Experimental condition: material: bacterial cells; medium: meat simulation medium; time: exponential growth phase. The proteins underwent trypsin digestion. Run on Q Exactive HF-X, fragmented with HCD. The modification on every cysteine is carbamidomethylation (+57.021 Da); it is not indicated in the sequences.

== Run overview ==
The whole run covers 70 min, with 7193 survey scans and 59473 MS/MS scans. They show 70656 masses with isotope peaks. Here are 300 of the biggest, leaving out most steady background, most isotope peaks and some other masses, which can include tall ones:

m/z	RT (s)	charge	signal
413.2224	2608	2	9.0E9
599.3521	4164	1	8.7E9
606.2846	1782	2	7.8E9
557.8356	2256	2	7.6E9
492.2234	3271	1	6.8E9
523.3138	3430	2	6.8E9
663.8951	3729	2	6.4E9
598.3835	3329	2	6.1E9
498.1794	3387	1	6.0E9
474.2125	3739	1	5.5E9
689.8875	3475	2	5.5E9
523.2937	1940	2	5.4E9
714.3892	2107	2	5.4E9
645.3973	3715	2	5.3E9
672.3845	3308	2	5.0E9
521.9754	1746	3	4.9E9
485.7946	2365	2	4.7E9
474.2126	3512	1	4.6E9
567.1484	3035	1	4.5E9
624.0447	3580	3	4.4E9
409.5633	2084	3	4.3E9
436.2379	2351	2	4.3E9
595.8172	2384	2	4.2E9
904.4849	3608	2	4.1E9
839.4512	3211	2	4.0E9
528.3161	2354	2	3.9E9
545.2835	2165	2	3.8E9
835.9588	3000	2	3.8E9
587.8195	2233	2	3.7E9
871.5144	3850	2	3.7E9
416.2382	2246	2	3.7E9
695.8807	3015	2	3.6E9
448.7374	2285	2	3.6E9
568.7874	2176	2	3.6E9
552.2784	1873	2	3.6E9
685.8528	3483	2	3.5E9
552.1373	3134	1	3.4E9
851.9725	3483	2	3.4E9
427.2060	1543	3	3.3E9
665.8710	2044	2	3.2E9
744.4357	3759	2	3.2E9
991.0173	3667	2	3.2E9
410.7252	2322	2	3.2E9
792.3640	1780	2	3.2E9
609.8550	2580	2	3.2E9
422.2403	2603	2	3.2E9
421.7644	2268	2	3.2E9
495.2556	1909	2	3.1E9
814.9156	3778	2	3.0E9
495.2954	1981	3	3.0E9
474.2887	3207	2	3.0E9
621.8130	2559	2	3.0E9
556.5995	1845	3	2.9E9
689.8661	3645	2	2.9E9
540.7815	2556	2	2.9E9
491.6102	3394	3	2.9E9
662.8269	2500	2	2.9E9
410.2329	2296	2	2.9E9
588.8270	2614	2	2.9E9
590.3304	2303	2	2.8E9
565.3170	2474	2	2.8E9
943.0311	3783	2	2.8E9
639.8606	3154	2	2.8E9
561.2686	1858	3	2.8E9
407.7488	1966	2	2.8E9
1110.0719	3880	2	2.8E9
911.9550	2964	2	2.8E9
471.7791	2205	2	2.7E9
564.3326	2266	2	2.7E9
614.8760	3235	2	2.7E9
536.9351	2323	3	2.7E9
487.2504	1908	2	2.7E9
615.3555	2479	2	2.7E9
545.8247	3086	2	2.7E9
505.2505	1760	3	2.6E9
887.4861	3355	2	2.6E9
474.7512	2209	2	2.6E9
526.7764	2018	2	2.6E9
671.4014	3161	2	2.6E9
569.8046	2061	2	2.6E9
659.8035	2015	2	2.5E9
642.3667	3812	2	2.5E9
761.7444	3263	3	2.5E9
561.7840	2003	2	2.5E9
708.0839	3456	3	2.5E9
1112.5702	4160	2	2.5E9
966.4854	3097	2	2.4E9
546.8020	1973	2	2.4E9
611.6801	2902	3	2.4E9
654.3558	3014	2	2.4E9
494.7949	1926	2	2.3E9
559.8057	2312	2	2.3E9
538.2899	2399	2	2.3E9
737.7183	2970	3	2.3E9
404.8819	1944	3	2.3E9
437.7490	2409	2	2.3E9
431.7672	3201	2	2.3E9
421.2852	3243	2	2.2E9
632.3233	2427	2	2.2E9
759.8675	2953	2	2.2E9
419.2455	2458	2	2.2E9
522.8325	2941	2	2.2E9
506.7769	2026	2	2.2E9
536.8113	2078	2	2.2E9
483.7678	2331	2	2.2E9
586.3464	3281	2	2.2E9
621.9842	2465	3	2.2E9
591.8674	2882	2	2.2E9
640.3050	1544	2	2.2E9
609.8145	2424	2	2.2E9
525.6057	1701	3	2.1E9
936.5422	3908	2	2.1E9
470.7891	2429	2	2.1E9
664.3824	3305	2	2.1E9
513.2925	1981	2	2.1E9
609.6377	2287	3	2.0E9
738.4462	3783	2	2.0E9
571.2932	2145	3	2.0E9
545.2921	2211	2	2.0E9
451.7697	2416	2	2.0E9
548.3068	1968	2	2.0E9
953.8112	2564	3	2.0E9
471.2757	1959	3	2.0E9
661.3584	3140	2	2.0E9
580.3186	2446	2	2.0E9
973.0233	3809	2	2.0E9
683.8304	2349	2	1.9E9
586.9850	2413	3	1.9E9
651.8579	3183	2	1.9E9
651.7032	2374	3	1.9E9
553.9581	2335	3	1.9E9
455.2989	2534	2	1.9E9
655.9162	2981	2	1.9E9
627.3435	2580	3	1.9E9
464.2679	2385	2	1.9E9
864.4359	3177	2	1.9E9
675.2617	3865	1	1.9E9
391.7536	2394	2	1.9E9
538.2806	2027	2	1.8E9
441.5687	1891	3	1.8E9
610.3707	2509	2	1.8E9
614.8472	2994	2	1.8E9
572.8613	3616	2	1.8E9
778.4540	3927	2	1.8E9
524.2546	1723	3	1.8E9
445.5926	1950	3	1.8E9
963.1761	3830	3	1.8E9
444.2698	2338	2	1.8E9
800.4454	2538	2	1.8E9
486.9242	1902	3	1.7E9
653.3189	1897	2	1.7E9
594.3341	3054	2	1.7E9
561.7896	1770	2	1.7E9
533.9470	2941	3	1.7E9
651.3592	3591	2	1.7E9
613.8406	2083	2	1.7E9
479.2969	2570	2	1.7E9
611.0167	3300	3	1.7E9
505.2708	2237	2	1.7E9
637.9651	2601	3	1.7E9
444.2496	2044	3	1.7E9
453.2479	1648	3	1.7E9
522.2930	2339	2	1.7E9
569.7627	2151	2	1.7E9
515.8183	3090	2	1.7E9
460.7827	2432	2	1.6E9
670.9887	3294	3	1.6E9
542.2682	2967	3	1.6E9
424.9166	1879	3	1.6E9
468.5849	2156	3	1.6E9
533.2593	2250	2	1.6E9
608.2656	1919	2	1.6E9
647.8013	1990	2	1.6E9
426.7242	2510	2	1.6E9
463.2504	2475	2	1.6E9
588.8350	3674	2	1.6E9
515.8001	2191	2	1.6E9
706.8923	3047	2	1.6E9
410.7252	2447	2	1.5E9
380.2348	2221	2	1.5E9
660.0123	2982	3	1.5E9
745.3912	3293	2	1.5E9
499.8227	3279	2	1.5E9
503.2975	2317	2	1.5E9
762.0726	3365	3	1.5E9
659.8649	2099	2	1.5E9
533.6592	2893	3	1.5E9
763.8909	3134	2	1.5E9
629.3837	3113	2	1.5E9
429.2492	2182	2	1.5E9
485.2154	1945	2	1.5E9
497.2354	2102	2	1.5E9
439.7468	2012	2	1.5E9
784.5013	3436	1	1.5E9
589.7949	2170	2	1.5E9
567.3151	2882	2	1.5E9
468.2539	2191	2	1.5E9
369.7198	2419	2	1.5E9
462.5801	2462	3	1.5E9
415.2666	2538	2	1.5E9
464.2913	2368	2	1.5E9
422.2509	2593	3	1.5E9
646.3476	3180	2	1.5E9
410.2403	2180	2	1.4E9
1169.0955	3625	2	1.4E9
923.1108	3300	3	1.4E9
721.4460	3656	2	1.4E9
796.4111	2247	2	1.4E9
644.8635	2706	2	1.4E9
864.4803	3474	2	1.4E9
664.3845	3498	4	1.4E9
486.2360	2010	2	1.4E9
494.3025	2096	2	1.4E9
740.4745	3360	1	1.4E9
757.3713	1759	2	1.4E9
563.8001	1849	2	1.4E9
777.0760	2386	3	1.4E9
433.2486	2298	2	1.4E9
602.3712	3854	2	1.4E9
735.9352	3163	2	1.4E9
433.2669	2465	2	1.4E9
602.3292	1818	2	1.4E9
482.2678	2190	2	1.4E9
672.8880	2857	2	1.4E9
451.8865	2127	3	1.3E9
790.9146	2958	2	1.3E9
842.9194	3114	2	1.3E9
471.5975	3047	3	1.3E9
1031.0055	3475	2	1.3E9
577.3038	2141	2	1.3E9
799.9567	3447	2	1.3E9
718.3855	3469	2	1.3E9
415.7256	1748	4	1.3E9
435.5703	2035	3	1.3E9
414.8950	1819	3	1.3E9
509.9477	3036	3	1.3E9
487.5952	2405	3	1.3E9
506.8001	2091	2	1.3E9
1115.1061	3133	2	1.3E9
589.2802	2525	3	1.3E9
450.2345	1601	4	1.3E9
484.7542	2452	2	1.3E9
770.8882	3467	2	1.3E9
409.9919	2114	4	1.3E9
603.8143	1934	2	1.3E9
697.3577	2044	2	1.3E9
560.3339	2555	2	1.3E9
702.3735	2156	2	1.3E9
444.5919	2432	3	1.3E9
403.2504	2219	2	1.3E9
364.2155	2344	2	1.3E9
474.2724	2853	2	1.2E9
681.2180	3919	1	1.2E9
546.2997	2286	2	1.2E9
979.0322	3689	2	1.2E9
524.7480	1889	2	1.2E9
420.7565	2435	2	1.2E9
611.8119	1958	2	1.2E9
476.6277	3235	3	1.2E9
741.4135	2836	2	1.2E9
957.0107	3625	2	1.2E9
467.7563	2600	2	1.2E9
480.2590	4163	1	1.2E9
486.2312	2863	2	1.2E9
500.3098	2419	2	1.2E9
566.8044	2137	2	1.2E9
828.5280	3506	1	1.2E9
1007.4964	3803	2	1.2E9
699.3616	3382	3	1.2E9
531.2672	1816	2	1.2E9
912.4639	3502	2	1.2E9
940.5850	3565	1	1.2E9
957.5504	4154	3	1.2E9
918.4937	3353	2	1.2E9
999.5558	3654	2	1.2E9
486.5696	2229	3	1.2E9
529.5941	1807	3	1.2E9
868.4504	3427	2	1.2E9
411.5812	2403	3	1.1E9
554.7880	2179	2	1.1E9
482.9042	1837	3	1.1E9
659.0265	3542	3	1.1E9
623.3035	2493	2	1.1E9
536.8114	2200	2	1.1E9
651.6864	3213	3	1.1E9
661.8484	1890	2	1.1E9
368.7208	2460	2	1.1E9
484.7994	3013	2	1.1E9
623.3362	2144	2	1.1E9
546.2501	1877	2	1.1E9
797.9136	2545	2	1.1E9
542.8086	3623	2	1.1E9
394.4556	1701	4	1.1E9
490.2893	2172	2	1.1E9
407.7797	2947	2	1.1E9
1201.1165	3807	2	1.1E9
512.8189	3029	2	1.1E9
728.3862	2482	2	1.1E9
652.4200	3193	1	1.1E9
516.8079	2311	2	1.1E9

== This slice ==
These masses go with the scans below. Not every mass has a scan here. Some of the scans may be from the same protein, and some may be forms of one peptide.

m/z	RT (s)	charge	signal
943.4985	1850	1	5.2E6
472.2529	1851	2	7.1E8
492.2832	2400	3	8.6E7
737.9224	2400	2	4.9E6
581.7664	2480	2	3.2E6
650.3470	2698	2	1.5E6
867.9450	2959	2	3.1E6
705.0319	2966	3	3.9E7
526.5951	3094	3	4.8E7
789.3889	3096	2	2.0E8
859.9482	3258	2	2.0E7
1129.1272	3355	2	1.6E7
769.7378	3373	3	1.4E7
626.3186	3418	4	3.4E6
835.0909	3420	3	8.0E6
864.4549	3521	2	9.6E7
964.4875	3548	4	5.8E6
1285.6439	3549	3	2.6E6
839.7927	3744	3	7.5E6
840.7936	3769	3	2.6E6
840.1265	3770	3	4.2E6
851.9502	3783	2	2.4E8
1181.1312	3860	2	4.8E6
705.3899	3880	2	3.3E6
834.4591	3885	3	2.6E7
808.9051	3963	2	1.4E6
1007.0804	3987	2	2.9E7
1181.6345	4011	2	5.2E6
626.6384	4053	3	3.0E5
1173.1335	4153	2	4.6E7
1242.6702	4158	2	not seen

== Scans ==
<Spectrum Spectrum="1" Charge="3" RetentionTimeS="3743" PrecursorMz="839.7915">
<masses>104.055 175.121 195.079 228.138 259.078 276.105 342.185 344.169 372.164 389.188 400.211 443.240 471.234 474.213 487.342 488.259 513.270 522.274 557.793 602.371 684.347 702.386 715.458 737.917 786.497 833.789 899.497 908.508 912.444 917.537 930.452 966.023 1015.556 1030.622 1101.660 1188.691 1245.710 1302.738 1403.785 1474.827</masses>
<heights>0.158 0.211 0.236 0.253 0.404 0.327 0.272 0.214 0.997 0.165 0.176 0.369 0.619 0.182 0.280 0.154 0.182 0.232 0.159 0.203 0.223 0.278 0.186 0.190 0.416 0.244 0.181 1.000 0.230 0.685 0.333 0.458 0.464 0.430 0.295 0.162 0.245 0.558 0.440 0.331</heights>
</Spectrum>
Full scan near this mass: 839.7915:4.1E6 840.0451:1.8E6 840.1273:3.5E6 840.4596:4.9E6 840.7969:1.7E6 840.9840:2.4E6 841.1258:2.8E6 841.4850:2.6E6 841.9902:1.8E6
Best candidate: QM(+15.99)LVVDPMLATGGSAIMAIDALKR
Probability correct: 0.99
What each peak is: 104.055 [imm(M)] | 175.121 [y1+] | 259.078 [b2-NH3+] | 276.105 [b2+] | 372.164 [b3-NH3+] | 389.188 [b3+] | 471.234 [b4-NH3+] | 487.342 [y4+] | 488.259 [b4+] | 602.371 [y5+] | 684.347 [b6-H2O+] | 715.458 [y6+] | 737.917 [y15++] | 786.497 [y7+] | 833.789 [precursor-H2O+++] | 899.497 [y18-H2O++] | 908.508 [y18++] | 912.444 [b8-H2O+] | 917.537 [y8+] | 930.452 [b8+] | 966.023 [y19++] | 1015.556 [y20++] | 1030.622 [y9+] | 1101.660 [y10+] | 1188.691 [y11+] | 1245.710 [y12+] | 1302.738 [y13+] | 1403.785 [y14+] | 1474.827 [y15+]

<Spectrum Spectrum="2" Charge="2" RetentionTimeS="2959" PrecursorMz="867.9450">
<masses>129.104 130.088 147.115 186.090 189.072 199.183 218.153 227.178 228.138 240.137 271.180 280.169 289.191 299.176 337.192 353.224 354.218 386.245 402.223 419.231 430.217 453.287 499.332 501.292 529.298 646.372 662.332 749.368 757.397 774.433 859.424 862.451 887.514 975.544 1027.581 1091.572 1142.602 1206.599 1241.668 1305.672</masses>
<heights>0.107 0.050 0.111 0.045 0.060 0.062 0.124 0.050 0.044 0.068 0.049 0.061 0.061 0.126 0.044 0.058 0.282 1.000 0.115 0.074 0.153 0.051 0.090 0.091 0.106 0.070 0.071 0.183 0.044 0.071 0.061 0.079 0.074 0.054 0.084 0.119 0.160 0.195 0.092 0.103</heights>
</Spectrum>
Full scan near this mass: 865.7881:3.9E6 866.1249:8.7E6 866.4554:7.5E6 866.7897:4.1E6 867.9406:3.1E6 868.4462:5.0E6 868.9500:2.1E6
Best candidate: AGLGMVDGM(+15.99)LQM(+15.99)IPAAK
Probability correct: 0.99
What each peak is: 129.104 [y1-H2O+] | 130.088 [y1-NH3+] | 147.115 [y1+] | 189.072 [int(GM)] | 218.153 [y2+] | 228.138 [int(GLG)] | 240.137 [int(PAA)] | 271.180 [y3-H2O+] | 289.191 [y3+] | 299.176 [b4+] | 353.224 [int(IPAA)] | 386.245 [y4+] | 402.223 [a5+] | 430.217 [b5+] | 499.332 [y5+] | 646.372 [y6+] | 757.397 [y7-NH3+] | 774.433 [y7+] | 859.424 [precursor-NH3++] | 887.514 [y8+] | 1027.581 [y10-CH4SO+] | 1091.572 [y10+] | 1142.602 [y11-CH4SO+] | 1206.599 [y11+] | 1241.668 [y12-CH4SO+] | 1305.672 [y12+]

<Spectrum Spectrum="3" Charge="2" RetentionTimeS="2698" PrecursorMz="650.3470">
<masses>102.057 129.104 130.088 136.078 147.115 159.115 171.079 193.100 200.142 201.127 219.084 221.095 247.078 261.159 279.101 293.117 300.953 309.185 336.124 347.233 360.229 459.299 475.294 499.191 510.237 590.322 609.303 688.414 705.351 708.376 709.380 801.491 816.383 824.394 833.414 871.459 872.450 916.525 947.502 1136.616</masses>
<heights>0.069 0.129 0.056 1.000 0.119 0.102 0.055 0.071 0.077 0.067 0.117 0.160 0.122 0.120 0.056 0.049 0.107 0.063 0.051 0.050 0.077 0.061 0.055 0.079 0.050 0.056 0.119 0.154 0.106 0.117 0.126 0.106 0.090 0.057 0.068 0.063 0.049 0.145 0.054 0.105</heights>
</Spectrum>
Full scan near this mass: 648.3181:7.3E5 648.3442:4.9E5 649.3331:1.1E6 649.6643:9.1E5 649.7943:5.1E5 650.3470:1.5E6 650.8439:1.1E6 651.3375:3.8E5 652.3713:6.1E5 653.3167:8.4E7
Best candidate: YGYDLTQVVNK
Probability correct: 0.90
What each peak is: 129.104 [y1-H2O+] | 130.088 [y1-NH3+] | 136.078 [imm(Y)] | 147.115 [y1+] | 193.100 [a2+] | 221.095 [b2+] | 261.159 [y2+] | 279.101 [int(YD)] | 336.124 [int(GYD)] | 360.229 [y3+] | 459.299 [y4+] | 499.191 [b4+] | 688.414 [y6+] | 801.491 [y7+] | 916.525 [y8+] | 1136.616 [y10+]

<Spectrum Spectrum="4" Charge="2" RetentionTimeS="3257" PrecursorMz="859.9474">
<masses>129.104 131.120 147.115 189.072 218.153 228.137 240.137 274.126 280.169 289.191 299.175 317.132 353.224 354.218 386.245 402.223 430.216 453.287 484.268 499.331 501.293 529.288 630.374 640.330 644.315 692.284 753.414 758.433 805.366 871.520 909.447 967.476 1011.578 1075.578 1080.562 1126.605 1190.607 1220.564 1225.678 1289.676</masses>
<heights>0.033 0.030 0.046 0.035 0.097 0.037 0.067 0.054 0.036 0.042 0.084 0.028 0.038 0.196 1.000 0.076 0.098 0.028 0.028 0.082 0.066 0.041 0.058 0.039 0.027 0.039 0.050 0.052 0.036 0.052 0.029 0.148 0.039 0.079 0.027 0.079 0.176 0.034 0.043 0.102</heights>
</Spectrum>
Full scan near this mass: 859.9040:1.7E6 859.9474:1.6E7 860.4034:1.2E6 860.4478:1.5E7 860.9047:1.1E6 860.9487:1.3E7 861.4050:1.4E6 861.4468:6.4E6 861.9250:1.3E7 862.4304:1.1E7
Relative to scan 2, the neutral mass is about 16.00 Da lighter. The peaks in common include that scan's b4+, b5+, y1+, y2+, y3+, y4+ and y5+. Moved by the same mass: scan 2's y6+ to 630.374, y7+ to 758.433, y8+ to 871.520, y10+ to 1075.578, y11+ to 1190.607.
Best candidate: AGLGMVDGM(+15.99)LQMIPAAK
Probability correct: 0.99
What each peak is: 129.104 [y1-H2O+] | 147.115 [y1+] | 189.072 [int(GM)] | 218.153 [y2+] | 228.137 [int(GLG)] | 240.137 [int(PAA)] | 289.191 [y3+] | 299.175 [b4+] | 353.224 [int(IPAA)] | 386.245 [y4+] | 402.223 [a5+] | 430.216 [b5+] | 499.331 [y5+] | 501.293 [a6+] | 529.288 [b6+] | 630.374 [y6+] | 644.315 [b7+] | 758.433 [y7+] | 871.520 [y8+] | 1011.578 [y10-CH4SO+] | 1075.578 [y10+] | 1126.605 [y11-CH4SO+] | 1190.607 [y11+] | 1220.564 [b12+] | 1225.678 [y12-CH4SO+] | 1289.676 [y12+]

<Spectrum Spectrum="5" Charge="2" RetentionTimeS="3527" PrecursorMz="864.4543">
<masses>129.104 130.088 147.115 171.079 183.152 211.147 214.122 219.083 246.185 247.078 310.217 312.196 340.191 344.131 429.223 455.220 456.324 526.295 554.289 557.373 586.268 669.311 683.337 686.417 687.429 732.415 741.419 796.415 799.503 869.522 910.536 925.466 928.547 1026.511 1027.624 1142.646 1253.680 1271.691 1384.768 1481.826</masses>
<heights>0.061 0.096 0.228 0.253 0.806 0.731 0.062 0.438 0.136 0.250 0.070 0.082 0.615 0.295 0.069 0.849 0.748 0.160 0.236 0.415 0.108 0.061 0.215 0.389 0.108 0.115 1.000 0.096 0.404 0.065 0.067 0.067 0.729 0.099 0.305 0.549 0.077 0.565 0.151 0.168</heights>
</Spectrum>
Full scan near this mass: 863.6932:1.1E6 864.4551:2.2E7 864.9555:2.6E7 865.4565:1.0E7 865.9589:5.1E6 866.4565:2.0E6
Best candidate: DMPLEDVEIETPLVK
Probability correct: 0.99
What each peak is: 129.104 [y1-H2O+] | 130.088 [y1-NH3+] | 147.115 [y1+] | 183.152 [int(PL-CO)] | 211.147 [int(PL)] | 219.083 [a2+] | 246.185 [y2+] | 247.078 [b2+] | 310.217 [int(PLV)] | 312.196 [int(TPL)] | 340.191 [int(PLE)] | 344.131 [b3+] | 455.220 [int(PLED)] | 456.324 [y4+] | 554.289 [int(PLEDV)] | 557.373 [y5+] | 586.268 [b5+] | 683.337 [int(PLEDVE)] | 686.417 [y6+] | 732.415 [y13-H2O++] | 741.419 [y13++] | 799.503 [y7+] | 910.536 [y8-H2O+] | 928.547 [y8+] | 1027.624 [y9+] | 1142.646 [y10+] | 1253.680 [y11-H2O+] | 1271.691 [y11+] | 1384.768 [y12+] | 1481.826 [y13+]

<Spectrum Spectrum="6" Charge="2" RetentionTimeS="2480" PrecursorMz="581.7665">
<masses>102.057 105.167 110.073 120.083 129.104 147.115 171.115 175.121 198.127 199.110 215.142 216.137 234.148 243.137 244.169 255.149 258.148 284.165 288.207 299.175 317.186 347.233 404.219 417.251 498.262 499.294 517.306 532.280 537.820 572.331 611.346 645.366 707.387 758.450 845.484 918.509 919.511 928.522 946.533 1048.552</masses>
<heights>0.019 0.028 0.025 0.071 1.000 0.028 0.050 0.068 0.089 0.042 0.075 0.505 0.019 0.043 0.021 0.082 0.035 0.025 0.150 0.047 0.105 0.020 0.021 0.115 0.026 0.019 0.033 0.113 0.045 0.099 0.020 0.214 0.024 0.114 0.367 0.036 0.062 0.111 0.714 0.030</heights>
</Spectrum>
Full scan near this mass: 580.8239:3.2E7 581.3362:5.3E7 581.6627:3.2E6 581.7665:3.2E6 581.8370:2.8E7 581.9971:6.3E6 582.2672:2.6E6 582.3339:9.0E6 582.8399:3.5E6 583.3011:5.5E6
Best candidate: EDFCISYTK
Probability correct: 0.90
What each peak is: 102.057 [a1+] | 120.083 [imm(F)] | 147.115 [y1+] | 498.262 [y4+] | 611.346 [y5+]

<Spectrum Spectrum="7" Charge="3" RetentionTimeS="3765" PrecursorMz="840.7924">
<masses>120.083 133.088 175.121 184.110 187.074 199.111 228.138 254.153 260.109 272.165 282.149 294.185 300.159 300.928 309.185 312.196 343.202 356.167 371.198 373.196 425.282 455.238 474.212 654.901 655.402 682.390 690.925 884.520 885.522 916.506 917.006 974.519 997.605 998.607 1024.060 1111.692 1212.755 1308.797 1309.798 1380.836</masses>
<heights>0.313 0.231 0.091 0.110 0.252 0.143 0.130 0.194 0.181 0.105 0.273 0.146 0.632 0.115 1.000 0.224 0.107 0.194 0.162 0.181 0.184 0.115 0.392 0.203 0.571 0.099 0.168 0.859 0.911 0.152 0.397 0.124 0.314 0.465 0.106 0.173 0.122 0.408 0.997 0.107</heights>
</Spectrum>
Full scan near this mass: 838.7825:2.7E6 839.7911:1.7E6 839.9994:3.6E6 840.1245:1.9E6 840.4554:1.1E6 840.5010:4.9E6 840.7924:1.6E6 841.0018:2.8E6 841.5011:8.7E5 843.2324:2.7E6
Best candidate: no reliable match

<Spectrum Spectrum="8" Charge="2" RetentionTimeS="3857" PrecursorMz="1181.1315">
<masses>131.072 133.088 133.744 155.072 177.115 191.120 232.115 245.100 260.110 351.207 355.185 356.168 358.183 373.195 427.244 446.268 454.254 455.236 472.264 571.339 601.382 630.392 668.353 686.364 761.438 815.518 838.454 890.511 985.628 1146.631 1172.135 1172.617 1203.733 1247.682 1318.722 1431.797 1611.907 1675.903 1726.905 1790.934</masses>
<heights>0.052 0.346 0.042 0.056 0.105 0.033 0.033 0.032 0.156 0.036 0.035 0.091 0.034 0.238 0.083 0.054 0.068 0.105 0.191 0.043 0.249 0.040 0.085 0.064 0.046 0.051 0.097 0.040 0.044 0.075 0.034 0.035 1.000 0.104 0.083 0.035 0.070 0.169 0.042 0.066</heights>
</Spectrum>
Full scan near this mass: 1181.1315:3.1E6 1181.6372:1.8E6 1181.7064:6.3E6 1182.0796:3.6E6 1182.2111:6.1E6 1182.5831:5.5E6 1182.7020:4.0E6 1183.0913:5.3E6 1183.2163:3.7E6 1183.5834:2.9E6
Compared with scan 1, this peptide measures about 156.10 Da lighter. Moved by the same mass: that scan's y5+ to 446.268 (y4+ here), y7+ to 630.392 (y6+ here), y8+ to 761.438 (y7+ here), y13+ to 1146.631 (y12+ here), y14+ to 1247.682 (y13+ here).
Best candidate: QMLVVDPM(+15.99)LATGGSAIMAIDALK
Probability correct: 0.99
What each peak is: 232.115 [a2+] | 245.100 [int(PM(+15.99))] | 260.110 [b2+] | 355.185 [b3-H2O+] | 356.168 [b3-NH3+] | 358.183 [int(PM(+15.99)L)] | 373.195 [b3+] | 446.268 [y4+] | 454.254 [b4-H2O+] | 455.236 [b4-NH3+] | 472.264 [b4+] | 571.339 [b5+] | 630.392 [y6+] | 668.353 [b6-H2O+] | 686.364 [b6+] | 761.438 [y7+] | 838.454 [y17++] | 1146.631 [y12+] | 1172.135 [precursor-H2O++] | 1172.617 [precursor-NH3++] | 1247.682 [y13+] | 1318.722 [y14+] | 1431.797 [y15+] | 1611.907 [y17-CH4SO+] | 1675.903 [y17+] | 1790.934 [y18+]

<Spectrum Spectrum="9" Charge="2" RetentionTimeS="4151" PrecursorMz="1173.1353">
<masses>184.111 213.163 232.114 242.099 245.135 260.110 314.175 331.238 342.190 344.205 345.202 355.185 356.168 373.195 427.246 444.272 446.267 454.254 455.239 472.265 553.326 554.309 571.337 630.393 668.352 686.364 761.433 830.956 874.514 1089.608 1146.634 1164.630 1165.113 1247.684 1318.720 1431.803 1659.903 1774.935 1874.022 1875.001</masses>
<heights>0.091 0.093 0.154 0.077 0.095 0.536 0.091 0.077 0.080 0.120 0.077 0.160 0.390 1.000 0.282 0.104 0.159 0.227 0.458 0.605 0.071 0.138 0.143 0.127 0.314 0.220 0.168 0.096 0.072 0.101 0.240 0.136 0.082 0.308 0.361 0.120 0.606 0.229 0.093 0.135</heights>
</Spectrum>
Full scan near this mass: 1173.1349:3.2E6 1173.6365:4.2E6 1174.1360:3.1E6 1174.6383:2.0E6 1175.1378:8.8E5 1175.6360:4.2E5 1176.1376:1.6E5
Against scan 8, the neutral mass is about 15.99 Da lighter. Shared peaks include scan 8's b6+, y4+, y6+, y7+, y12+, y13+, y14+ and y15+. Moved by the same mass: that scan's y17+ to 1659.903, y18+ to 1774.935.
Best candidate: QMLVVDPMLATGGSAIMAIDALK
Probability correct: 0.99
What each peak is: 213.163 [int(LV)] | 232.114 [a2+] | 242.099 [b2-H2O+] | 245.135 [int(ML)] | 260.110 [b2+] | 314.175 [int(VVD)] | 331.238 [y3+] | 342.190 [int(PML)] | 344.205 [int(MLV)] | 345.202 [a3+] | 355.185 [b3-H2O+] | 356.168 [b3-NH3+] | 373.195 [b3+] | 444.272 [a4+] | 446.267 [y4+] | 454.254 [b4-H2O+] | 455.239 [b4-NH3+] | 472.265 [b4+] | 553.326 [b5-H2O+] | 554.309 [b5-NH3+] | 571.337 [b5+] | 630.393 [y6+] | 668.352 [b6-H2O+] | 686.364 [b6+] | 761.433 [y7+] | 874.514 [y8+] | 1089.608 [y11+] | 1146.634 [y12+] | 1164.630 [precursor-NH3++] | 1247.684 [y13+] | 1318.720 [y14+] | 1431.803 [y15+] | 1659.903 [y17+] | 1774.935 [y18+]

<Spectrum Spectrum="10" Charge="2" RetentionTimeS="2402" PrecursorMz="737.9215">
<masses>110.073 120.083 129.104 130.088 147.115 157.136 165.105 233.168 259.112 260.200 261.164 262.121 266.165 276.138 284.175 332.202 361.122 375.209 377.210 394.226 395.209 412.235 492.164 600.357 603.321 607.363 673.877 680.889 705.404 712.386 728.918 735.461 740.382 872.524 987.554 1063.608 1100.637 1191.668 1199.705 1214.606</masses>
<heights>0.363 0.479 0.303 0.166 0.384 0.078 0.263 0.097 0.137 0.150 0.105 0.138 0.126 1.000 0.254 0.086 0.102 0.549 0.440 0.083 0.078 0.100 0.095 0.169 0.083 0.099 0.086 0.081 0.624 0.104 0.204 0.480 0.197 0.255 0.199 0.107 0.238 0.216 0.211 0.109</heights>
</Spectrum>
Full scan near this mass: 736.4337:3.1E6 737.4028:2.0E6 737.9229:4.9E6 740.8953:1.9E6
Best candidate: FQVLDHPLIQHK
Probability correct: 0.99
What each peak is: 110.073 [imm(H)] | 120.083 [imm(F)] | 129.104 [y1-H2O+] | 130.088 [y1-NH3+] | 147.115 [y1+] | 259.112 [b2-NH3+] | 266.165 [y2-H2O+] | 276.138 [b2+] | 284.175 [y2+] | 375.209 [b3+] | 394.226 [y3-H2O+] | 395.209 [y3-NH3+] | 412.235 [y3+] | 600.357 [y10++] | 603.321 [b5+] | 712.386 [a6+] | 728.918 [precursor-H2O++] | 735.461 [y6+] | 740.382 [b6+] | 872.524 [y7+] | 987.554 [y8+] | 1063.608 [b9+] | 1100.637 [y9+] | 1191.668 [b10+] | 1199.705 [y10+]

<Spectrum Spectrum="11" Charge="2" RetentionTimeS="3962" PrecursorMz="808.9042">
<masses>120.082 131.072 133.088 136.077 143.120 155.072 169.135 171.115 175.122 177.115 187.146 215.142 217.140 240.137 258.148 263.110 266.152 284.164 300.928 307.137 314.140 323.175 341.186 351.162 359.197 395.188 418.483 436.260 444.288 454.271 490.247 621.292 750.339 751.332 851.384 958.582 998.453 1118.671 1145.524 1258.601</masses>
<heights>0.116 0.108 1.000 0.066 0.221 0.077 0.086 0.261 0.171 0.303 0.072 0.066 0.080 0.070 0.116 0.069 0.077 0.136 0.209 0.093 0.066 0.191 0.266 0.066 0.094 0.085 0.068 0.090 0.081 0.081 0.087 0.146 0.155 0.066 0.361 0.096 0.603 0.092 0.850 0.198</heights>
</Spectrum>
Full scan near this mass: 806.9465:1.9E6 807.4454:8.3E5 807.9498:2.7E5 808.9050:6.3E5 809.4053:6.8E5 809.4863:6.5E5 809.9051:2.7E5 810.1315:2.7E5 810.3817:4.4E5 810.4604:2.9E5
Best candidate: GLSTLFFTEMWER
Probability correct: 0.99
What each peak is: 120.082 [imm(F)] | 143.120 [a2+] | 171.115 [b2+] | 175.122 [y1+] | 187.146 [int(TL-CO)] | 215.142 [int(TL)] | 240.137 [b3-H2O+] | 258.148 [b3+] | 341.186 [b4-H2O+] | 359.197 [b4+] | 454.271 [b5-H2O+] | 490.247 [y3+] | 621.292 [y4+] | 750.339 [y5+] | 851.384 [y6+] | 998.453 [y7+] | 1145.524 [y8+] | 1258.601 [y9+]

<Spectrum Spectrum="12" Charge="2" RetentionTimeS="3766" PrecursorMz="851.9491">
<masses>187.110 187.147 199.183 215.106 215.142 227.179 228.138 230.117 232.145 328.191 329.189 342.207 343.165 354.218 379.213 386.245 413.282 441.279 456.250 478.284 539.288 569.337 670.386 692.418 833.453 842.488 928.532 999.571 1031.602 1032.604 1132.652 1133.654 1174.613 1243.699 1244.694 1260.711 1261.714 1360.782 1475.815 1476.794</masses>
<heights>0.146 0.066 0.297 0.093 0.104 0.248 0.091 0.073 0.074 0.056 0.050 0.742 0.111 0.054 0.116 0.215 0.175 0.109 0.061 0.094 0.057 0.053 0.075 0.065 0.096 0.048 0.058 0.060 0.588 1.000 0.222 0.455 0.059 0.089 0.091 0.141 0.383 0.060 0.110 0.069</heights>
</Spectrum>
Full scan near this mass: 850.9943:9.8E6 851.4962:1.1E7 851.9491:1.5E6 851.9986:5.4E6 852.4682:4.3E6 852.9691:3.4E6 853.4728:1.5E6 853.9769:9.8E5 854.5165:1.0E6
Best candidate: AGLGMVDGMLQMIPAAK
Probability correct: 0.60
What each peak is: 386.245 [y4+] | 1174.613 [y11+]

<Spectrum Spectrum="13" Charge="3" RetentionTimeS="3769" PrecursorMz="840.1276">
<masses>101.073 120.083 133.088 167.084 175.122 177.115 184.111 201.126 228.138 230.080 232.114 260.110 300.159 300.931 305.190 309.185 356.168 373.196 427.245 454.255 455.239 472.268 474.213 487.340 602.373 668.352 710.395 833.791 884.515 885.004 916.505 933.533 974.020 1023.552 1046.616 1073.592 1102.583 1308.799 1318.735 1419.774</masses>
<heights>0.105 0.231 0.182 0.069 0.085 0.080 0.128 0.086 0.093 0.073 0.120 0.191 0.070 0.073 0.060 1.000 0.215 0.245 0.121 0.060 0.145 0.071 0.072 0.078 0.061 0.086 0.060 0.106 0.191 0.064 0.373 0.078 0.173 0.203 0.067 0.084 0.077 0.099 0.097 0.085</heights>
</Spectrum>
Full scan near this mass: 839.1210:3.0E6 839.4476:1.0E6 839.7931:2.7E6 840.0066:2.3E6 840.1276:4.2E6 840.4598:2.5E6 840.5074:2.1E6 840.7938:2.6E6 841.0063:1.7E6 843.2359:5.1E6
Best candidate: QMLVVDPMLATGGSAIM(+15.99)AIDALKR with an M+1 precursor
Probability correct: 0.99
What each peak is: 101.073 [a1+] | 175.122 [y1+] | 232.114 [a2+] | 260.110 [b2+] | 300.159 [int(AID)] | 356.168 [b3-NH3+] | 373.196 [b3+] | 454.255 [b4-H2O+] | 455.239 [b4-NH3+] | 472.268 [b4+] | 487.340 [y4+] | 602.373 [y5+] | 668.352 [b6-H2O+] | 710.395 [y14++] | 833.791 [precursor-H2O+++] | 916.505 [y18++] | 933.533 [y8+] | 974.020 [y19++] | 1023.552 [y20++] | 1046.616 [y9+] | 1318.735 [y13+] | 1419.774 [y14+]

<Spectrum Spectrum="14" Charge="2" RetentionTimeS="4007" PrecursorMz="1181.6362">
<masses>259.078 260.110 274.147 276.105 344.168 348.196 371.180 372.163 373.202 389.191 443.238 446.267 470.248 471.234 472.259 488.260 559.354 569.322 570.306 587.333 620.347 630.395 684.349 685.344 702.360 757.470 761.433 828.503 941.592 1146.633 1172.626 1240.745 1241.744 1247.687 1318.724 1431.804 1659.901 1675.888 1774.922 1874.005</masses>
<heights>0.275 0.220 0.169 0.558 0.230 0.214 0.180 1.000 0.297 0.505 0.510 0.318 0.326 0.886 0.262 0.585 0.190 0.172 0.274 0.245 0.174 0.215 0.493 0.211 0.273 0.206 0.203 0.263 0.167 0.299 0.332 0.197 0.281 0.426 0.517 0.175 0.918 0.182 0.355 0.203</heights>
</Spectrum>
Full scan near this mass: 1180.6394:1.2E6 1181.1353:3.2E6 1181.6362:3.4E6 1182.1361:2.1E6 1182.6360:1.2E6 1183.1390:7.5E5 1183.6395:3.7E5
Best candidate: QM(+15.99)LVVDPMLATGGSAIMAIDALK with an M+1 precursor
Probability correct: 0.99
What each peak is: 259.078 [b2-NH3+] | 276.105 [b2+] | 371.180 [b3-H2O+] | 372.163 [b3-NH3+] | 389.191 [b3+] | 446.267 [y4+] | 470.248 [b4-H2O+] | 471.234 [b4-NH3+] | 488.260 [b4+] | 559.354 [y5+] | 569.322 [b5-H2O+] | 570.306 [b5-NH3+] | 587.333 [b5+] | 630.395 [y6+] | 684.349 [b6-H2O+] | 702.360 [b6+] | 761.433 [y7+] | 1146.633 [y12+] | 1172.626 [precursor-NH3++] | 1247.687 [y13+] | 1318.724 [y14+] | 1431.804 [y15+] | 1659.901 [y17+] | 1774.922 [y18+] | 1874.005 [y19+]

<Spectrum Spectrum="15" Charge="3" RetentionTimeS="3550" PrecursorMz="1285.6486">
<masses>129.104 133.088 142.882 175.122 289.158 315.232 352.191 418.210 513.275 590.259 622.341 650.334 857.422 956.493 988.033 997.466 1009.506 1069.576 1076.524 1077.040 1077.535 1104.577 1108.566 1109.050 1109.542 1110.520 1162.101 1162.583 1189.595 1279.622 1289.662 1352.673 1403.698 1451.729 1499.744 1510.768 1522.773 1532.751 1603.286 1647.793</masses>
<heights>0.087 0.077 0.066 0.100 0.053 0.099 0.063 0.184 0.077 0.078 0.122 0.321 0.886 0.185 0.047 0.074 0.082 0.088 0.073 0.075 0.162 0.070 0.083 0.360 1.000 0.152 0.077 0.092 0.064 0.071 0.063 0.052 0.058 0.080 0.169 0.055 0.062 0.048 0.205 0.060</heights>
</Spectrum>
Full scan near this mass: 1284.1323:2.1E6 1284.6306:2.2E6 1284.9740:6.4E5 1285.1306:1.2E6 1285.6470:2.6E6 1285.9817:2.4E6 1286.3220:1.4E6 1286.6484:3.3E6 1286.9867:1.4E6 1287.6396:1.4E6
Best candidate: ALQEAHPDVDIYVASLDEKLDENGYIVPGLGDAGDR
Probability correct: 0.90
What each peak is: 175.122 [y1+] | 418.210 [y4+] | 513.275 [b5+] | 590.259 [y6+] | 622.341 [a6+] | 650.334 [b6+] | 857.422 [y9+] | 956.493 [y10+] | 1009.506 [y19++] | 1069.576 [y11+] | 1076.524 [b10+] | 1104.577 [b20++] | 1162.101 [b21++] | 1189.595 [b11+] | 1289.662 [y13+] | 1352.673 [b12+] | 1403.698 [y14+] | 1451.729 [b13+] | 1499.744 [b27++] | 1522.773 [b14+] | 1532.751 [y15+] | 1603.286 [y30++] | 1647.793 [y16+]

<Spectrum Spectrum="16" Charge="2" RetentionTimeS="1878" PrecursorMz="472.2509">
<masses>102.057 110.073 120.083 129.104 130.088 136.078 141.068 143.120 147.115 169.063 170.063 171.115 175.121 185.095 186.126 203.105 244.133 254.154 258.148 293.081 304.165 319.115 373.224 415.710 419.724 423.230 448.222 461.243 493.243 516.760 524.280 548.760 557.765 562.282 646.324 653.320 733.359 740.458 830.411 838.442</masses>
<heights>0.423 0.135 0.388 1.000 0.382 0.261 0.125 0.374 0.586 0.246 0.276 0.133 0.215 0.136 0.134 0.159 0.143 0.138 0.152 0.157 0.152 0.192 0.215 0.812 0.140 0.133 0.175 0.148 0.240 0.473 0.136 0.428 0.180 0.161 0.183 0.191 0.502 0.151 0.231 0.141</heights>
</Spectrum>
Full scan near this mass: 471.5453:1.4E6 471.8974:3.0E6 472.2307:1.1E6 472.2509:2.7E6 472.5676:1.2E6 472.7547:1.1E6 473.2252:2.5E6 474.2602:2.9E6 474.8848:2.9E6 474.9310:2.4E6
Best candidate: LPSDINER
Probability correct: 0.99
What each peak is: 102.057 [imm(E)] | 175.121 [y1+] | 304.165 [y2+] | 415.710 [y7++] | 646.324 [y5+] | 733.359 [y6+] | 830.411 [y7+]
Further peaks fit a co-eluting peptide: EGLEM(+15.99)GKETFEK, charge 3, m/z 471.90; its peaks: 147.115 [y1+] | 423.230 [y3+] | 524.280 [y4+] | 653.320 [y5+] | 838.442 [y7+]

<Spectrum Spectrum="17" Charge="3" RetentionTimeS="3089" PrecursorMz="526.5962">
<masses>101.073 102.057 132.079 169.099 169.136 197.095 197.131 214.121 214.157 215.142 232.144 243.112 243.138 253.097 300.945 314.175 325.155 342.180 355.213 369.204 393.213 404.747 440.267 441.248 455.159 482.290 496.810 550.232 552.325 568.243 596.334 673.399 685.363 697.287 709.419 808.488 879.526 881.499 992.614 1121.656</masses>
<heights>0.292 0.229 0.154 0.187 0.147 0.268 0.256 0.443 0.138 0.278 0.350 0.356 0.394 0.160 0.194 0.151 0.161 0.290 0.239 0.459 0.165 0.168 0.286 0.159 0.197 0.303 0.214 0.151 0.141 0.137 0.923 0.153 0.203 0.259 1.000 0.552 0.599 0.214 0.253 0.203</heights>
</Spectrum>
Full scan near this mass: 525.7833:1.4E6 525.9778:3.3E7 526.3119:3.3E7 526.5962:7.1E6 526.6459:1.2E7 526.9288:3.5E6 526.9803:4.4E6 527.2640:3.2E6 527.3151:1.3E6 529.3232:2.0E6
Best candidate: DHDSLEPVEYFVK
Probability correct: 0.90
What each peak is: 102.057 [imm(E)] | 197.131 [y3++] | 253.097 [b2+] | 441.248 [y7++] | 455.159 [b4+] | 550.232 [b5-H2O+] | 568.243 [b5+] | 685.363 [y5+] | 697.287 [b6+]
Further peaks fit a co-eluting peptide: VNQLELAVINLHGR, charge 3, m/z 525.98; its peaks: 214.121 [b2+] | 232.144 [y2+] | 342.180 [b3+] | 369.204 [y3+] | 482.290 [y4+] | 596.334 [y5+] | 709.419 [y6+] | 808.488 [y7+] | 879.526 [y8+] | 992.614 [y9+] | 1121.656 [y10+]

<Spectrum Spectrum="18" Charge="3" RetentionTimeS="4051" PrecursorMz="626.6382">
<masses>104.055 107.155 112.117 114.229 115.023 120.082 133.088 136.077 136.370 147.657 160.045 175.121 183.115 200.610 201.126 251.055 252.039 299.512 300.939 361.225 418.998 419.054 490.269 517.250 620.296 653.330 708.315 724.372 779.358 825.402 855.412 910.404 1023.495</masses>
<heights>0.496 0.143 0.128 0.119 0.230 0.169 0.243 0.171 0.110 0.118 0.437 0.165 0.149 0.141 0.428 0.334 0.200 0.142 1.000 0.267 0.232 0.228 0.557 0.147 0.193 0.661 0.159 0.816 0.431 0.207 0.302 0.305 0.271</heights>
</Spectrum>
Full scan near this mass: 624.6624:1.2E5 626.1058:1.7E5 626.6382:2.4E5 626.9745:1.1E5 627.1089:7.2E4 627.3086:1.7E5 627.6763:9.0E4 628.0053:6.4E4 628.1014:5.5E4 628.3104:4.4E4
Best candidate: EVVNEIAMLMAYEVSR + an aluminium ion in place of three protons (+23.958 Da) (site open)
Probability correct: 0.90
What each peak is: 104.055 [imm(M)] | 136.077 [imm(Y)] | 175.121 [y1+] | 361.225 [y3+] | 490.269 [y4+] | 653.330 [y5+] | 708.315 [b6+] | 724.372 [y6+] | 779.358 [b7+] | 855.412 [y7+] | 910.404 [b8+] | 1023.495 [b9+]

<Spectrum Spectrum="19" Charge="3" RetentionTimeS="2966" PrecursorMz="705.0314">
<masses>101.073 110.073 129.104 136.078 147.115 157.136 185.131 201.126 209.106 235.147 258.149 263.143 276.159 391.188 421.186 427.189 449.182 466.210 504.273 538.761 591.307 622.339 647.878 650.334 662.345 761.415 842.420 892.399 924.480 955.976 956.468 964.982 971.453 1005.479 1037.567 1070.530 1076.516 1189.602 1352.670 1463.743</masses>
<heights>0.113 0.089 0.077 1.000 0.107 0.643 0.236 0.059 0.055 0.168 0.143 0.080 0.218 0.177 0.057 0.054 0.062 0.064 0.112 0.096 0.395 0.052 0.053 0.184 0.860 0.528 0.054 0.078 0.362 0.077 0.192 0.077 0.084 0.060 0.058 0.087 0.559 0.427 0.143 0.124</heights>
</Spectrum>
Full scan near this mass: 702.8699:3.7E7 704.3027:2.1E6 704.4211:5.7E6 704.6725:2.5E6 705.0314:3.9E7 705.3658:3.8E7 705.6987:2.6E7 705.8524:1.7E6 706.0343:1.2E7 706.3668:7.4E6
Compared with scan 15, this peptide measures about 1741.85 Da lighter. The peaks in common include that scan's b6+, b10+, b11+ and b12+.
Best candidate: ALQEAHPDVDIYVASLDEK
Probability correct: 0.99
What each peak is: 101.073 [imm(Q)] | 110.073 [imm(H)] | 129.104 [y1-H2O+] | 136.078 [imm(Y)] | 147.115 [y1+] | 157.136 [a2+] | 185.131 [b2+] | 201.126 [int(SL)] | 209.106 [int(AH)] | 235.147 [int(YV-CO)] | 258.149 [y2-H2O+] | 263.143 [int(YV)] | 276.159 [y2+] | 391.188 [y3+] | 421.186 [int(AHPD)] | 427.189 [int(PDVD)] | 466.210 [int(QEAH)] | 504.273 [y4+] | 538.761 [b10++] | 591.307 [y5+] | 622.339 [a6+] | 650.334 [b6+] | 662.345 [y6+] | 761.415 [y7+] | 924.480 [y8+] | 955.976 [y17-H2O++] | 956.468 [y17-NH3++] | 964.982 [y17++] | 1037.567 [y9+] | 1076.516 [b10+] | 1189.602 [b11+] | 1352.670 [b12+] | 1463.743 [y13+]

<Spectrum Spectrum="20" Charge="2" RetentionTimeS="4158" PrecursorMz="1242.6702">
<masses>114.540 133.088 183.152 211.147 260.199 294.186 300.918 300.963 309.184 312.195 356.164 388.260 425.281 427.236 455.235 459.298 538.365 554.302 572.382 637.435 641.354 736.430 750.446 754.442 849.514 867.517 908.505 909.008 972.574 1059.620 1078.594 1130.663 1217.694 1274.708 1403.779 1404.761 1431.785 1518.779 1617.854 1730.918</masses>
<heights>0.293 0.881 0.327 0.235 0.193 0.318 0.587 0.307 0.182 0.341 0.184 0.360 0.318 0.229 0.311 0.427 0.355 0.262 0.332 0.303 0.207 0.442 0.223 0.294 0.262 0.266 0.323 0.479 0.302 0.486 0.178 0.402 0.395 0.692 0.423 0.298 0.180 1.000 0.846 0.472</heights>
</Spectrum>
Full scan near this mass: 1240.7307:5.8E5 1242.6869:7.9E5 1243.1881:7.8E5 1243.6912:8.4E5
Against scan 1, the neutral mass is about 33.03 Da lighter. Shared peaks include that scan's y14+ and y18++. Moved by the same mass: that scan's b3+ to 356.164, b4+ to 455.235.
Best candidate: (-17.03)-QMLVVDPMLATGGSAIMAIDALKR
Probability correct: 0.60
What each peak is: 356.164 [b3+] | 455.235 [b4+] | 554.302 [b5+] | 908.505 [y18++] | 909.008 [y18++ iso1] | 1403.779 [y14+]

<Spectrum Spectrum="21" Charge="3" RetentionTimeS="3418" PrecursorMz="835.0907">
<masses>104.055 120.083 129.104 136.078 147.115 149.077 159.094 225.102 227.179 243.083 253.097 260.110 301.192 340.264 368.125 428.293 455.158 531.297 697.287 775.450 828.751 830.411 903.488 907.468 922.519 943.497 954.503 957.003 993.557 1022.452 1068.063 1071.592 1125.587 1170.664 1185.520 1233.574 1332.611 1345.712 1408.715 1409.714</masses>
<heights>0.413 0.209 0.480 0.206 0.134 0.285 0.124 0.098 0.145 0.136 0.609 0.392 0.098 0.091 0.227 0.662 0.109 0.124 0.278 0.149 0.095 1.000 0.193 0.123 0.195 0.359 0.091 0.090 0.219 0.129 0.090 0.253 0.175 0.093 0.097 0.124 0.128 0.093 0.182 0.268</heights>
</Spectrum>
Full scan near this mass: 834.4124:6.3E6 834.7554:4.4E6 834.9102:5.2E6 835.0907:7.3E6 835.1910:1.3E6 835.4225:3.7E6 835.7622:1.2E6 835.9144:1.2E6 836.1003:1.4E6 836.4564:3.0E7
Best candidate: DHDSLEPVEYFVKLPSDINER with an M+1 precursor
Probability correct: 0.99
What each peak is: 120.083 [imm(F)] | 136.078 [imm(Y)] | 225.102 [a2+] | 253.097 [b2+] | 368.125 [b3+] | 455.158 [b4+] | 531.297 [y4+] | 697.287 [b6+] | 828.751 [precursor-H2O+++] | 830.411 [y7+] | 903.488 [y15++] | 943.497 [y8+] | 1022.452 [b9+] | 1068.063 [y18++] | 1071.592 [y9+] | 1125.587 [y19++] | 1170.664 [y10+] | 1185.520 [b10+]

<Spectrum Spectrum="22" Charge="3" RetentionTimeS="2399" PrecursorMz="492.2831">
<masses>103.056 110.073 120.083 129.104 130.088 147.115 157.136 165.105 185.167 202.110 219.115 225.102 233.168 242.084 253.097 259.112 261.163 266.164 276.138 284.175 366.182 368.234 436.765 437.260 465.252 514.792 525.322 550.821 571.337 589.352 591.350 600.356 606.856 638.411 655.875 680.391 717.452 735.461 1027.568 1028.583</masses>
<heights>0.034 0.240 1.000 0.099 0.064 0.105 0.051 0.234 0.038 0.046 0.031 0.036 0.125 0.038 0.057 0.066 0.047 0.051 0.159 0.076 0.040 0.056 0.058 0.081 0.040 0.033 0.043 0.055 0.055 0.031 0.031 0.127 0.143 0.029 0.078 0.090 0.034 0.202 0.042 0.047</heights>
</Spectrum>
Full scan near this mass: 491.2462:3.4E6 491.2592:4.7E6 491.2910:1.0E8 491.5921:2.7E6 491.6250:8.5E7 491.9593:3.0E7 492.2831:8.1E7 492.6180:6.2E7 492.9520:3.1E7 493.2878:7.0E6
The same neutral mass as scan 10, at another charge and at about the same time. Shared peaks include that scan's b2+, y1+, y2+, y6+ and y10++.
Best candidate: FQVLDHPLIQHK
Probability correct: 0.99
What each peak is: 110.073 [imm(H)] | 120.083 [imm(F)] | 129.104 [y1-H2O+] | 130.088 [y1-NH3+] | 147.115 [y1+] | 225.102 [int(DH-CO)] | 253.097 [int(DH)] | 259.112 [b2-NH3+] | 266.164 [y2-H2O+] | 276.138 [b2+] | 284.175 [y2+] | 366.182 [int(LDH)] | 368.234 [y6++] | 436.765 [y7++] | 465.252 [int(VLDH)] | 525.322 [y4+] | 550.821 [y9++] | 589.352 [int(PLIQH)] | 591.350 [y10-H2O++] | 600.356 [y10++] | 638.411 [y5+] | 655.875 [y11-NH3++] | 735.461 [y6+]

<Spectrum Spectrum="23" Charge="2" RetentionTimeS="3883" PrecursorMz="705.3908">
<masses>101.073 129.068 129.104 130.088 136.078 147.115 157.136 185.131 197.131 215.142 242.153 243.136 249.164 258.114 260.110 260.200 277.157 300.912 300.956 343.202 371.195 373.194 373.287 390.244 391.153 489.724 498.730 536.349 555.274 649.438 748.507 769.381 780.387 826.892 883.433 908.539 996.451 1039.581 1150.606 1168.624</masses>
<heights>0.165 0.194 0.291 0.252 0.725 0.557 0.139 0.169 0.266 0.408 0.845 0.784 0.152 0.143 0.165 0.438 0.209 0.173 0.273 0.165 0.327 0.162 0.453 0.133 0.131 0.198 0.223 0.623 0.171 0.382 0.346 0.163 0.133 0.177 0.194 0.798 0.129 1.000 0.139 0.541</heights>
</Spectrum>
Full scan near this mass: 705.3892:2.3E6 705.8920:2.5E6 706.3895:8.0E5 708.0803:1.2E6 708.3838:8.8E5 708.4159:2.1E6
Best candidate: GALEMCVLYLLK
Probability correct: 0.99
What each peak is: 101.073 [a2+] | 129.068 [b2+] | 129.104 [y1-H2O+] | 130.088 [y1-NH3+] | 136.078 [imm(Y)] | 147.115 [y1+] | 157.136 [int(AL-CO)] | 185.131 [int(AL)] | 215.142 [int(LE-CO)] | 242.153 [b3+] | 243.136 [int(LE)] | 249.164 [int(LY-CO)] | 260.110 [int(CV)] | 260.200 [y2+] | 277.157 [int(LY)] | 343.202 [a4+] | 371.195 [b4+] | 373.194 [int(CVL)] | 373.287 [y3+] | 390.244 [int(LYL)] | 391.153 [int(MCV)] | 536.349 [y4+] | 649.438 [y5+] | 748.507 [y6+] | 908.539 [y7+] | 1039.581 [y8+] | 1150.606 [y9-H2O+] | 1168.624 [y9+]

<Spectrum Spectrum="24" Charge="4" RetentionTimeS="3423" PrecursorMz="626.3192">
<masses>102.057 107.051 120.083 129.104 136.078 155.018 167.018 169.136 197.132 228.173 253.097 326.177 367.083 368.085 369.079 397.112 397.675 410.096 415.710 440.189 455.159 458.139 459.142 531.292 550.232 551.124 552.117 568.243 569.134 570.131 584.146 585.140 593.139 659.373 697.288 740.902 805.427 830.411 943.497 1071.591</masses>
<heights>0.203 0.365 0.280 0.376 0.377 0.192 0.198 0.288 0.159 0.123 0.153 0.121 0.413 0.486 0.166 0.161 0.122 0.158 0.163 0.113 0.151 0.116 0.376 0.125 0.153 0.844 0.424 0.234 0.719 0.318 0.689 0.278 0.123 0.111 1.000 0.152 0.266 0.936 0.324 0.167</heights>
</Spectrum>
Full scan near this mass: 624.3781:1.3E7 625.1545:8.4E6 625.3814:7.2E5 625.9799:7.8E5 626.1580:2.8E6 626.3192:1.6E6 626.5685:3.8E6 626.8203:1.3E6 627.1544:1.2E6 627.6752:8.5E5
Against scan 17, the neutral mass is about 924.48 Da heavier. Shared peaks include scan 17's b2+, b4+, b5+ and b6+. Shifted by that mass, divided by the ion's charge: that scan's y3++ to 659.373 (y11++ here).
Best candidate: DHDSLEPVEYFVKLPSDINER
Probability correct: 0.99
What each peak is: 102.057 [imm(E)] | 120.083 [imm(F)] | 136.078 [imm(Y)] | 253.097 [b2+] | 326.177 [int(EPV)] | 397.675 [b7++] | 415.710 [y7++] | 440.189 [int(EYF)] | 455.159 [b4+] | 531.292 [y4+] | 550.232 [b5-H2O+] | 568.243 [b5+] | 659.373 [y11++] | 697.288 [b6+] | 740.902 [y12++] | 805.427 [y13++] | 830.411 [y7+] | 943.497 [y8+] | 1071.591 [y9+]

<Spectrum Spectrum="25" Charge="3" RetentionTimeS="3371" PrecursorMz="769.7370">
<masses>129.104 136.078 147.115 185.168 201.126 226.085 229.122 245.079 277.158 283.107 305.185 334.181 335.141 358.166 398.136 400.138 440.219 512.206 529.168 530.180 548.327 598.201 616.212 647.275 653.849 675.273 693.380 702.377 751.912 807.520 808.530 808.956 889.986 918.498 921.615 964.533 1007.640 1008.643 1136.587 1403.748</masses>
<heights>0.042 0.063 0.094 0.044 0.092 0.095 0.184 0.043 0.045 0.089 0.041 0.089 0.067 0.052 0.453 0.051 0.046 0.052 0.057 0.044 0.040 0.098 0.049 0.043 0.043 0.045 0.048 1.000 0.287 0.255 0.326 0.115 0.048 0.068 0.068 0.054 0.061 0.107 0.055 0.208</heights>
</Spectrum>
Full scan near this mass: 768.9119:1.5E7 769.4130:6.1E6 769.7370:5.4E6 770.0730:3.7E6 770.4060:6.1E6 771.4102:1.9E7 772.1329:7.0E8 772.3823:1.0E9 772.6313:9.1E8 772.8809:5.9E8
Best candidate: LDENGYIVPGLGDAGDRLFGTK
Probability correct: 0.99
What each peak is: 129.104 [y1-H2O+] | 136.078 [imm(Y)] | 147.115 [y1+] | 201.126 [a2+] | 229.122 [b2+] | 245.079 [int(DE)] | 277.158 [int(YI)] | 305.185 [y3+] | 334.181 [int(GYI)] | 335.141 [int(NGY)] | 358.166 [b3+] | 440.219 [int(PGLGD)] | 512.206 [b5-NH3+] | 653.849 [y13++] | 675.273 [b6-NH3+] | 702.377 [y14++] | 751.912 [y15++] | 889.986 [y17++] | 918.498 [y18++] | 964.533 [y9+] | 1136.587 [y11+] | 1403.748 [y14+]

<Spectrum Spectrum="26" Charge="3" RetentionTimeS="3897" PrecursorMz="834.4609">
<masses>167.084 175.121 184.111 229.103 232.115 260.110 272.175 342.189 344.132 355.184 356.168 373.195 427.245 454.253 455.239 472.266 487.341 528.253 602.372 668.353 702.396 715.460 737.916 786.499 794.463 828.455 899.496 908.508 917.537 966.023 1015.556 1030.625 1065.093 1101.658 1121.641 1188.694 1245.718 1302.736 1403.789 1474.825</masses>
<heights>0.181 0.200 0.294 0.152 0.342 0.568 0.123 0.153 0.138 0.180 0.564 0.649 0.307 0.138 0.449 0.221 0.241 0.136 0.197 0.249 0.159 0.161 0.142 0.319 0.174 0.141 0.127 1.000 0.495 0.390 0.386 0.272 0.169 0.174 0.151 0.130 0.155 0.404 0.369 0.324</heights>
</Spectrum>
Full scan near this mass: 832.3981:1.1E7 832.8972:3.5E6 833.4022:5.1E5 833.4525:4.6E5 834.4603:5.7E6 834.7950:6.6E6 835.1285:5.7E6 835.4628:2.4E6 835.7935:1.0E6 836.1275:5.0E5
Against scan 1, the neutral mass is about 15.99 Da lighter. Shared peaks include that scan's y12+, y13+, y14+, y15+, y15++, y18++, y19++ and y20++. Shifted by that mass: scan 1's b2+ to 260.110, b3+ to 373.195, b4+ to 472.266.
Best candidate: QMLVVDPMLATGGSAIMAIDALKR
Probability correct: 0.99
What each peak is: 175.121 [y1+] | 229.103 [int(PM)] | 232.115 [a2+] | 260.110 [b2+] | 342.189 [int(PML)] | 344.132 [int(DPM)] | 355.184 [b3-H2O+] | 356.168 [b3-NH3+] | 373.195 [b3+] | 454.253 [b4-H2O+] | 455.239 [b4-NH3+] | 472.266 [b4+] | 487.341 [y4+] | 602.372 [y5+] | 668.353 [b6-H2O+] | 702.396 [y14++] | 715.460 [y6+] | 737.916 [y15++] | 786.499 [y7+] | 794.463 [y16++] | 828.455 [precursor-H2O+++] | 899.496 [y18-H2O++] | 908.508 [y18++] | 917.537 [y8+] | 966.023 [y19++] | 1015.556 [y20++] | 1030.625 [y9+] | 1065.093 [y21++] | 1101.658 [y10+] | 1121.641 [y22++] | 1188.694 [y11+] | 1245.718 [y12+] | 1302.736 [y13+] | 1403.789 [y14+] | 1474.825 [y15+]

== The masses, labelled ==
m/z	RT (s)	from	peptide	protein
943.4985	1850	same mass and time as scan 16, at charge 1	LPSDINER	upp
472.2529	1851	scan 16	LPSDINER	upp
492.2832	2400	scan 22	FQVLDHPLIQHK	upp
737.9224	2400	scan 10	FQVLDHPLIQHK	upp
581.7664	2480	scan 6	EDFCISYTK	PadR family transcriptional regulator (A0A2R8A292)
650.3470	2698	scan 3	YGYDLTQVVNK	PadR family transcriptional regulator (A0A2R8A292)
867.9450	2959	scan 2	AGLGMVDGM(+15.99)LQM(+15.99)IPAAK	upp
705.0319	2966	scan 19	ALQEAHPDVDIYVASLDEK	upp
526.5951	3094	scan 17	DHDSLEPVEYFVK	upp
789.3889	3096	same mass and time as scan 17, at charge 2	DHDSLEPVEYFVK	upp
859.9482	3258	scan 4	AGLGMVDGM(+15.99)LQMIPAAK	upp
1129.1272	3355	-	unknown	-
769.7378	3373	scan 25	LDENGYIVPGLGDAGDRLFGTK	upp
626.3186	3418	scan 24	DHDSLEPVEYFVKLPSDINER	upp
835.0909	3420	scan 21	DHDSLEPVEYFVKLPSDINER with an M+1 precursor	upp
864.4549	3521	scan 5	DMPLEDVEIETPLVK	upp
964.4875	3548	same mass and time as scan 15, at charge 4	ALQEAHPDVDIYVASLDEKLDENGYIVPGLGDAGDR	upp
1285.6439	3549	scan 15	ALQEAHPDVDIYVASLDEKLDENGYIVPGLGDAGDR	upp
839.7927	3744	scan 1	QM(+15.99)LVVDPMLATGGSAIMAIDALKR	upp
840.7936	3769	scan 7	unknown	-
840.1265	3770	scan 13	QMLVVDPMLATGGSAIM(+15.99)AIDALKR with an M+1 precursor	upp
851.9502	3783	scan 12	AGLGMVDGMLQMIPAAK (uncertain)	upp, if the peptide is right
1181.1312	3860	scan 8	QMLVVDPM(+15.99)LATGGSAIMAIDALK	upp
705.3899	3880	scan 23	GALEMCVLYLLK	PadR family transcriptional regulator (A0A2R8A292)
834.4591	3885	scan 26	QMLVVDPMLATGGSAIMAIDALKR	upp
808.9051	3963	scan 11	GLSTLFFTEMWER	Di-/tripeptide transporter (A0AAW8R913)
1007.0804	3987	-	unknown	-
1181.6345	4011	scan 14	QM(+15.99)LVVDPMLATGGSAIMAIDALK with an M+1 precursor	upp
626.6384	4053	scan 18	EVVNEIAMLMAYEVSR with an aluminium ion in place of three protons (+23.958 Da); the site is not settled	upp
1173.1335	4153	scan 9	QMLVVDPMLATGGSAIMAIDALK	upp
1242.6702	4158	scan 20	(-17.03)-QMLVVDPMLATGGSAIMAIDALKR (uncertain)	upp, if the peptide is right

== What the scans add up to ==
- Scans 1, 2, 4, 5, 8, 9, 10, 13, 14, 15, 16, 17, 18, 19, 21, 22, 24, 25 and 26: 12 peptides of Uracil phosphoribosyltransferase (upp, A0A2R7ZYI6). These scans cover residues 4-15, 31-61, 80-96, 105-149 and 169-209 of its 209 residues. Scans 12 and 20 may belong here too.
- Scans 3, 6 and 23: 3 peptides of PadR family transcriptional regulator (CKN69_12815, A0A2R8A292). These scans cover residues 10-21, 26-36 and 55-63 of its 114 residues.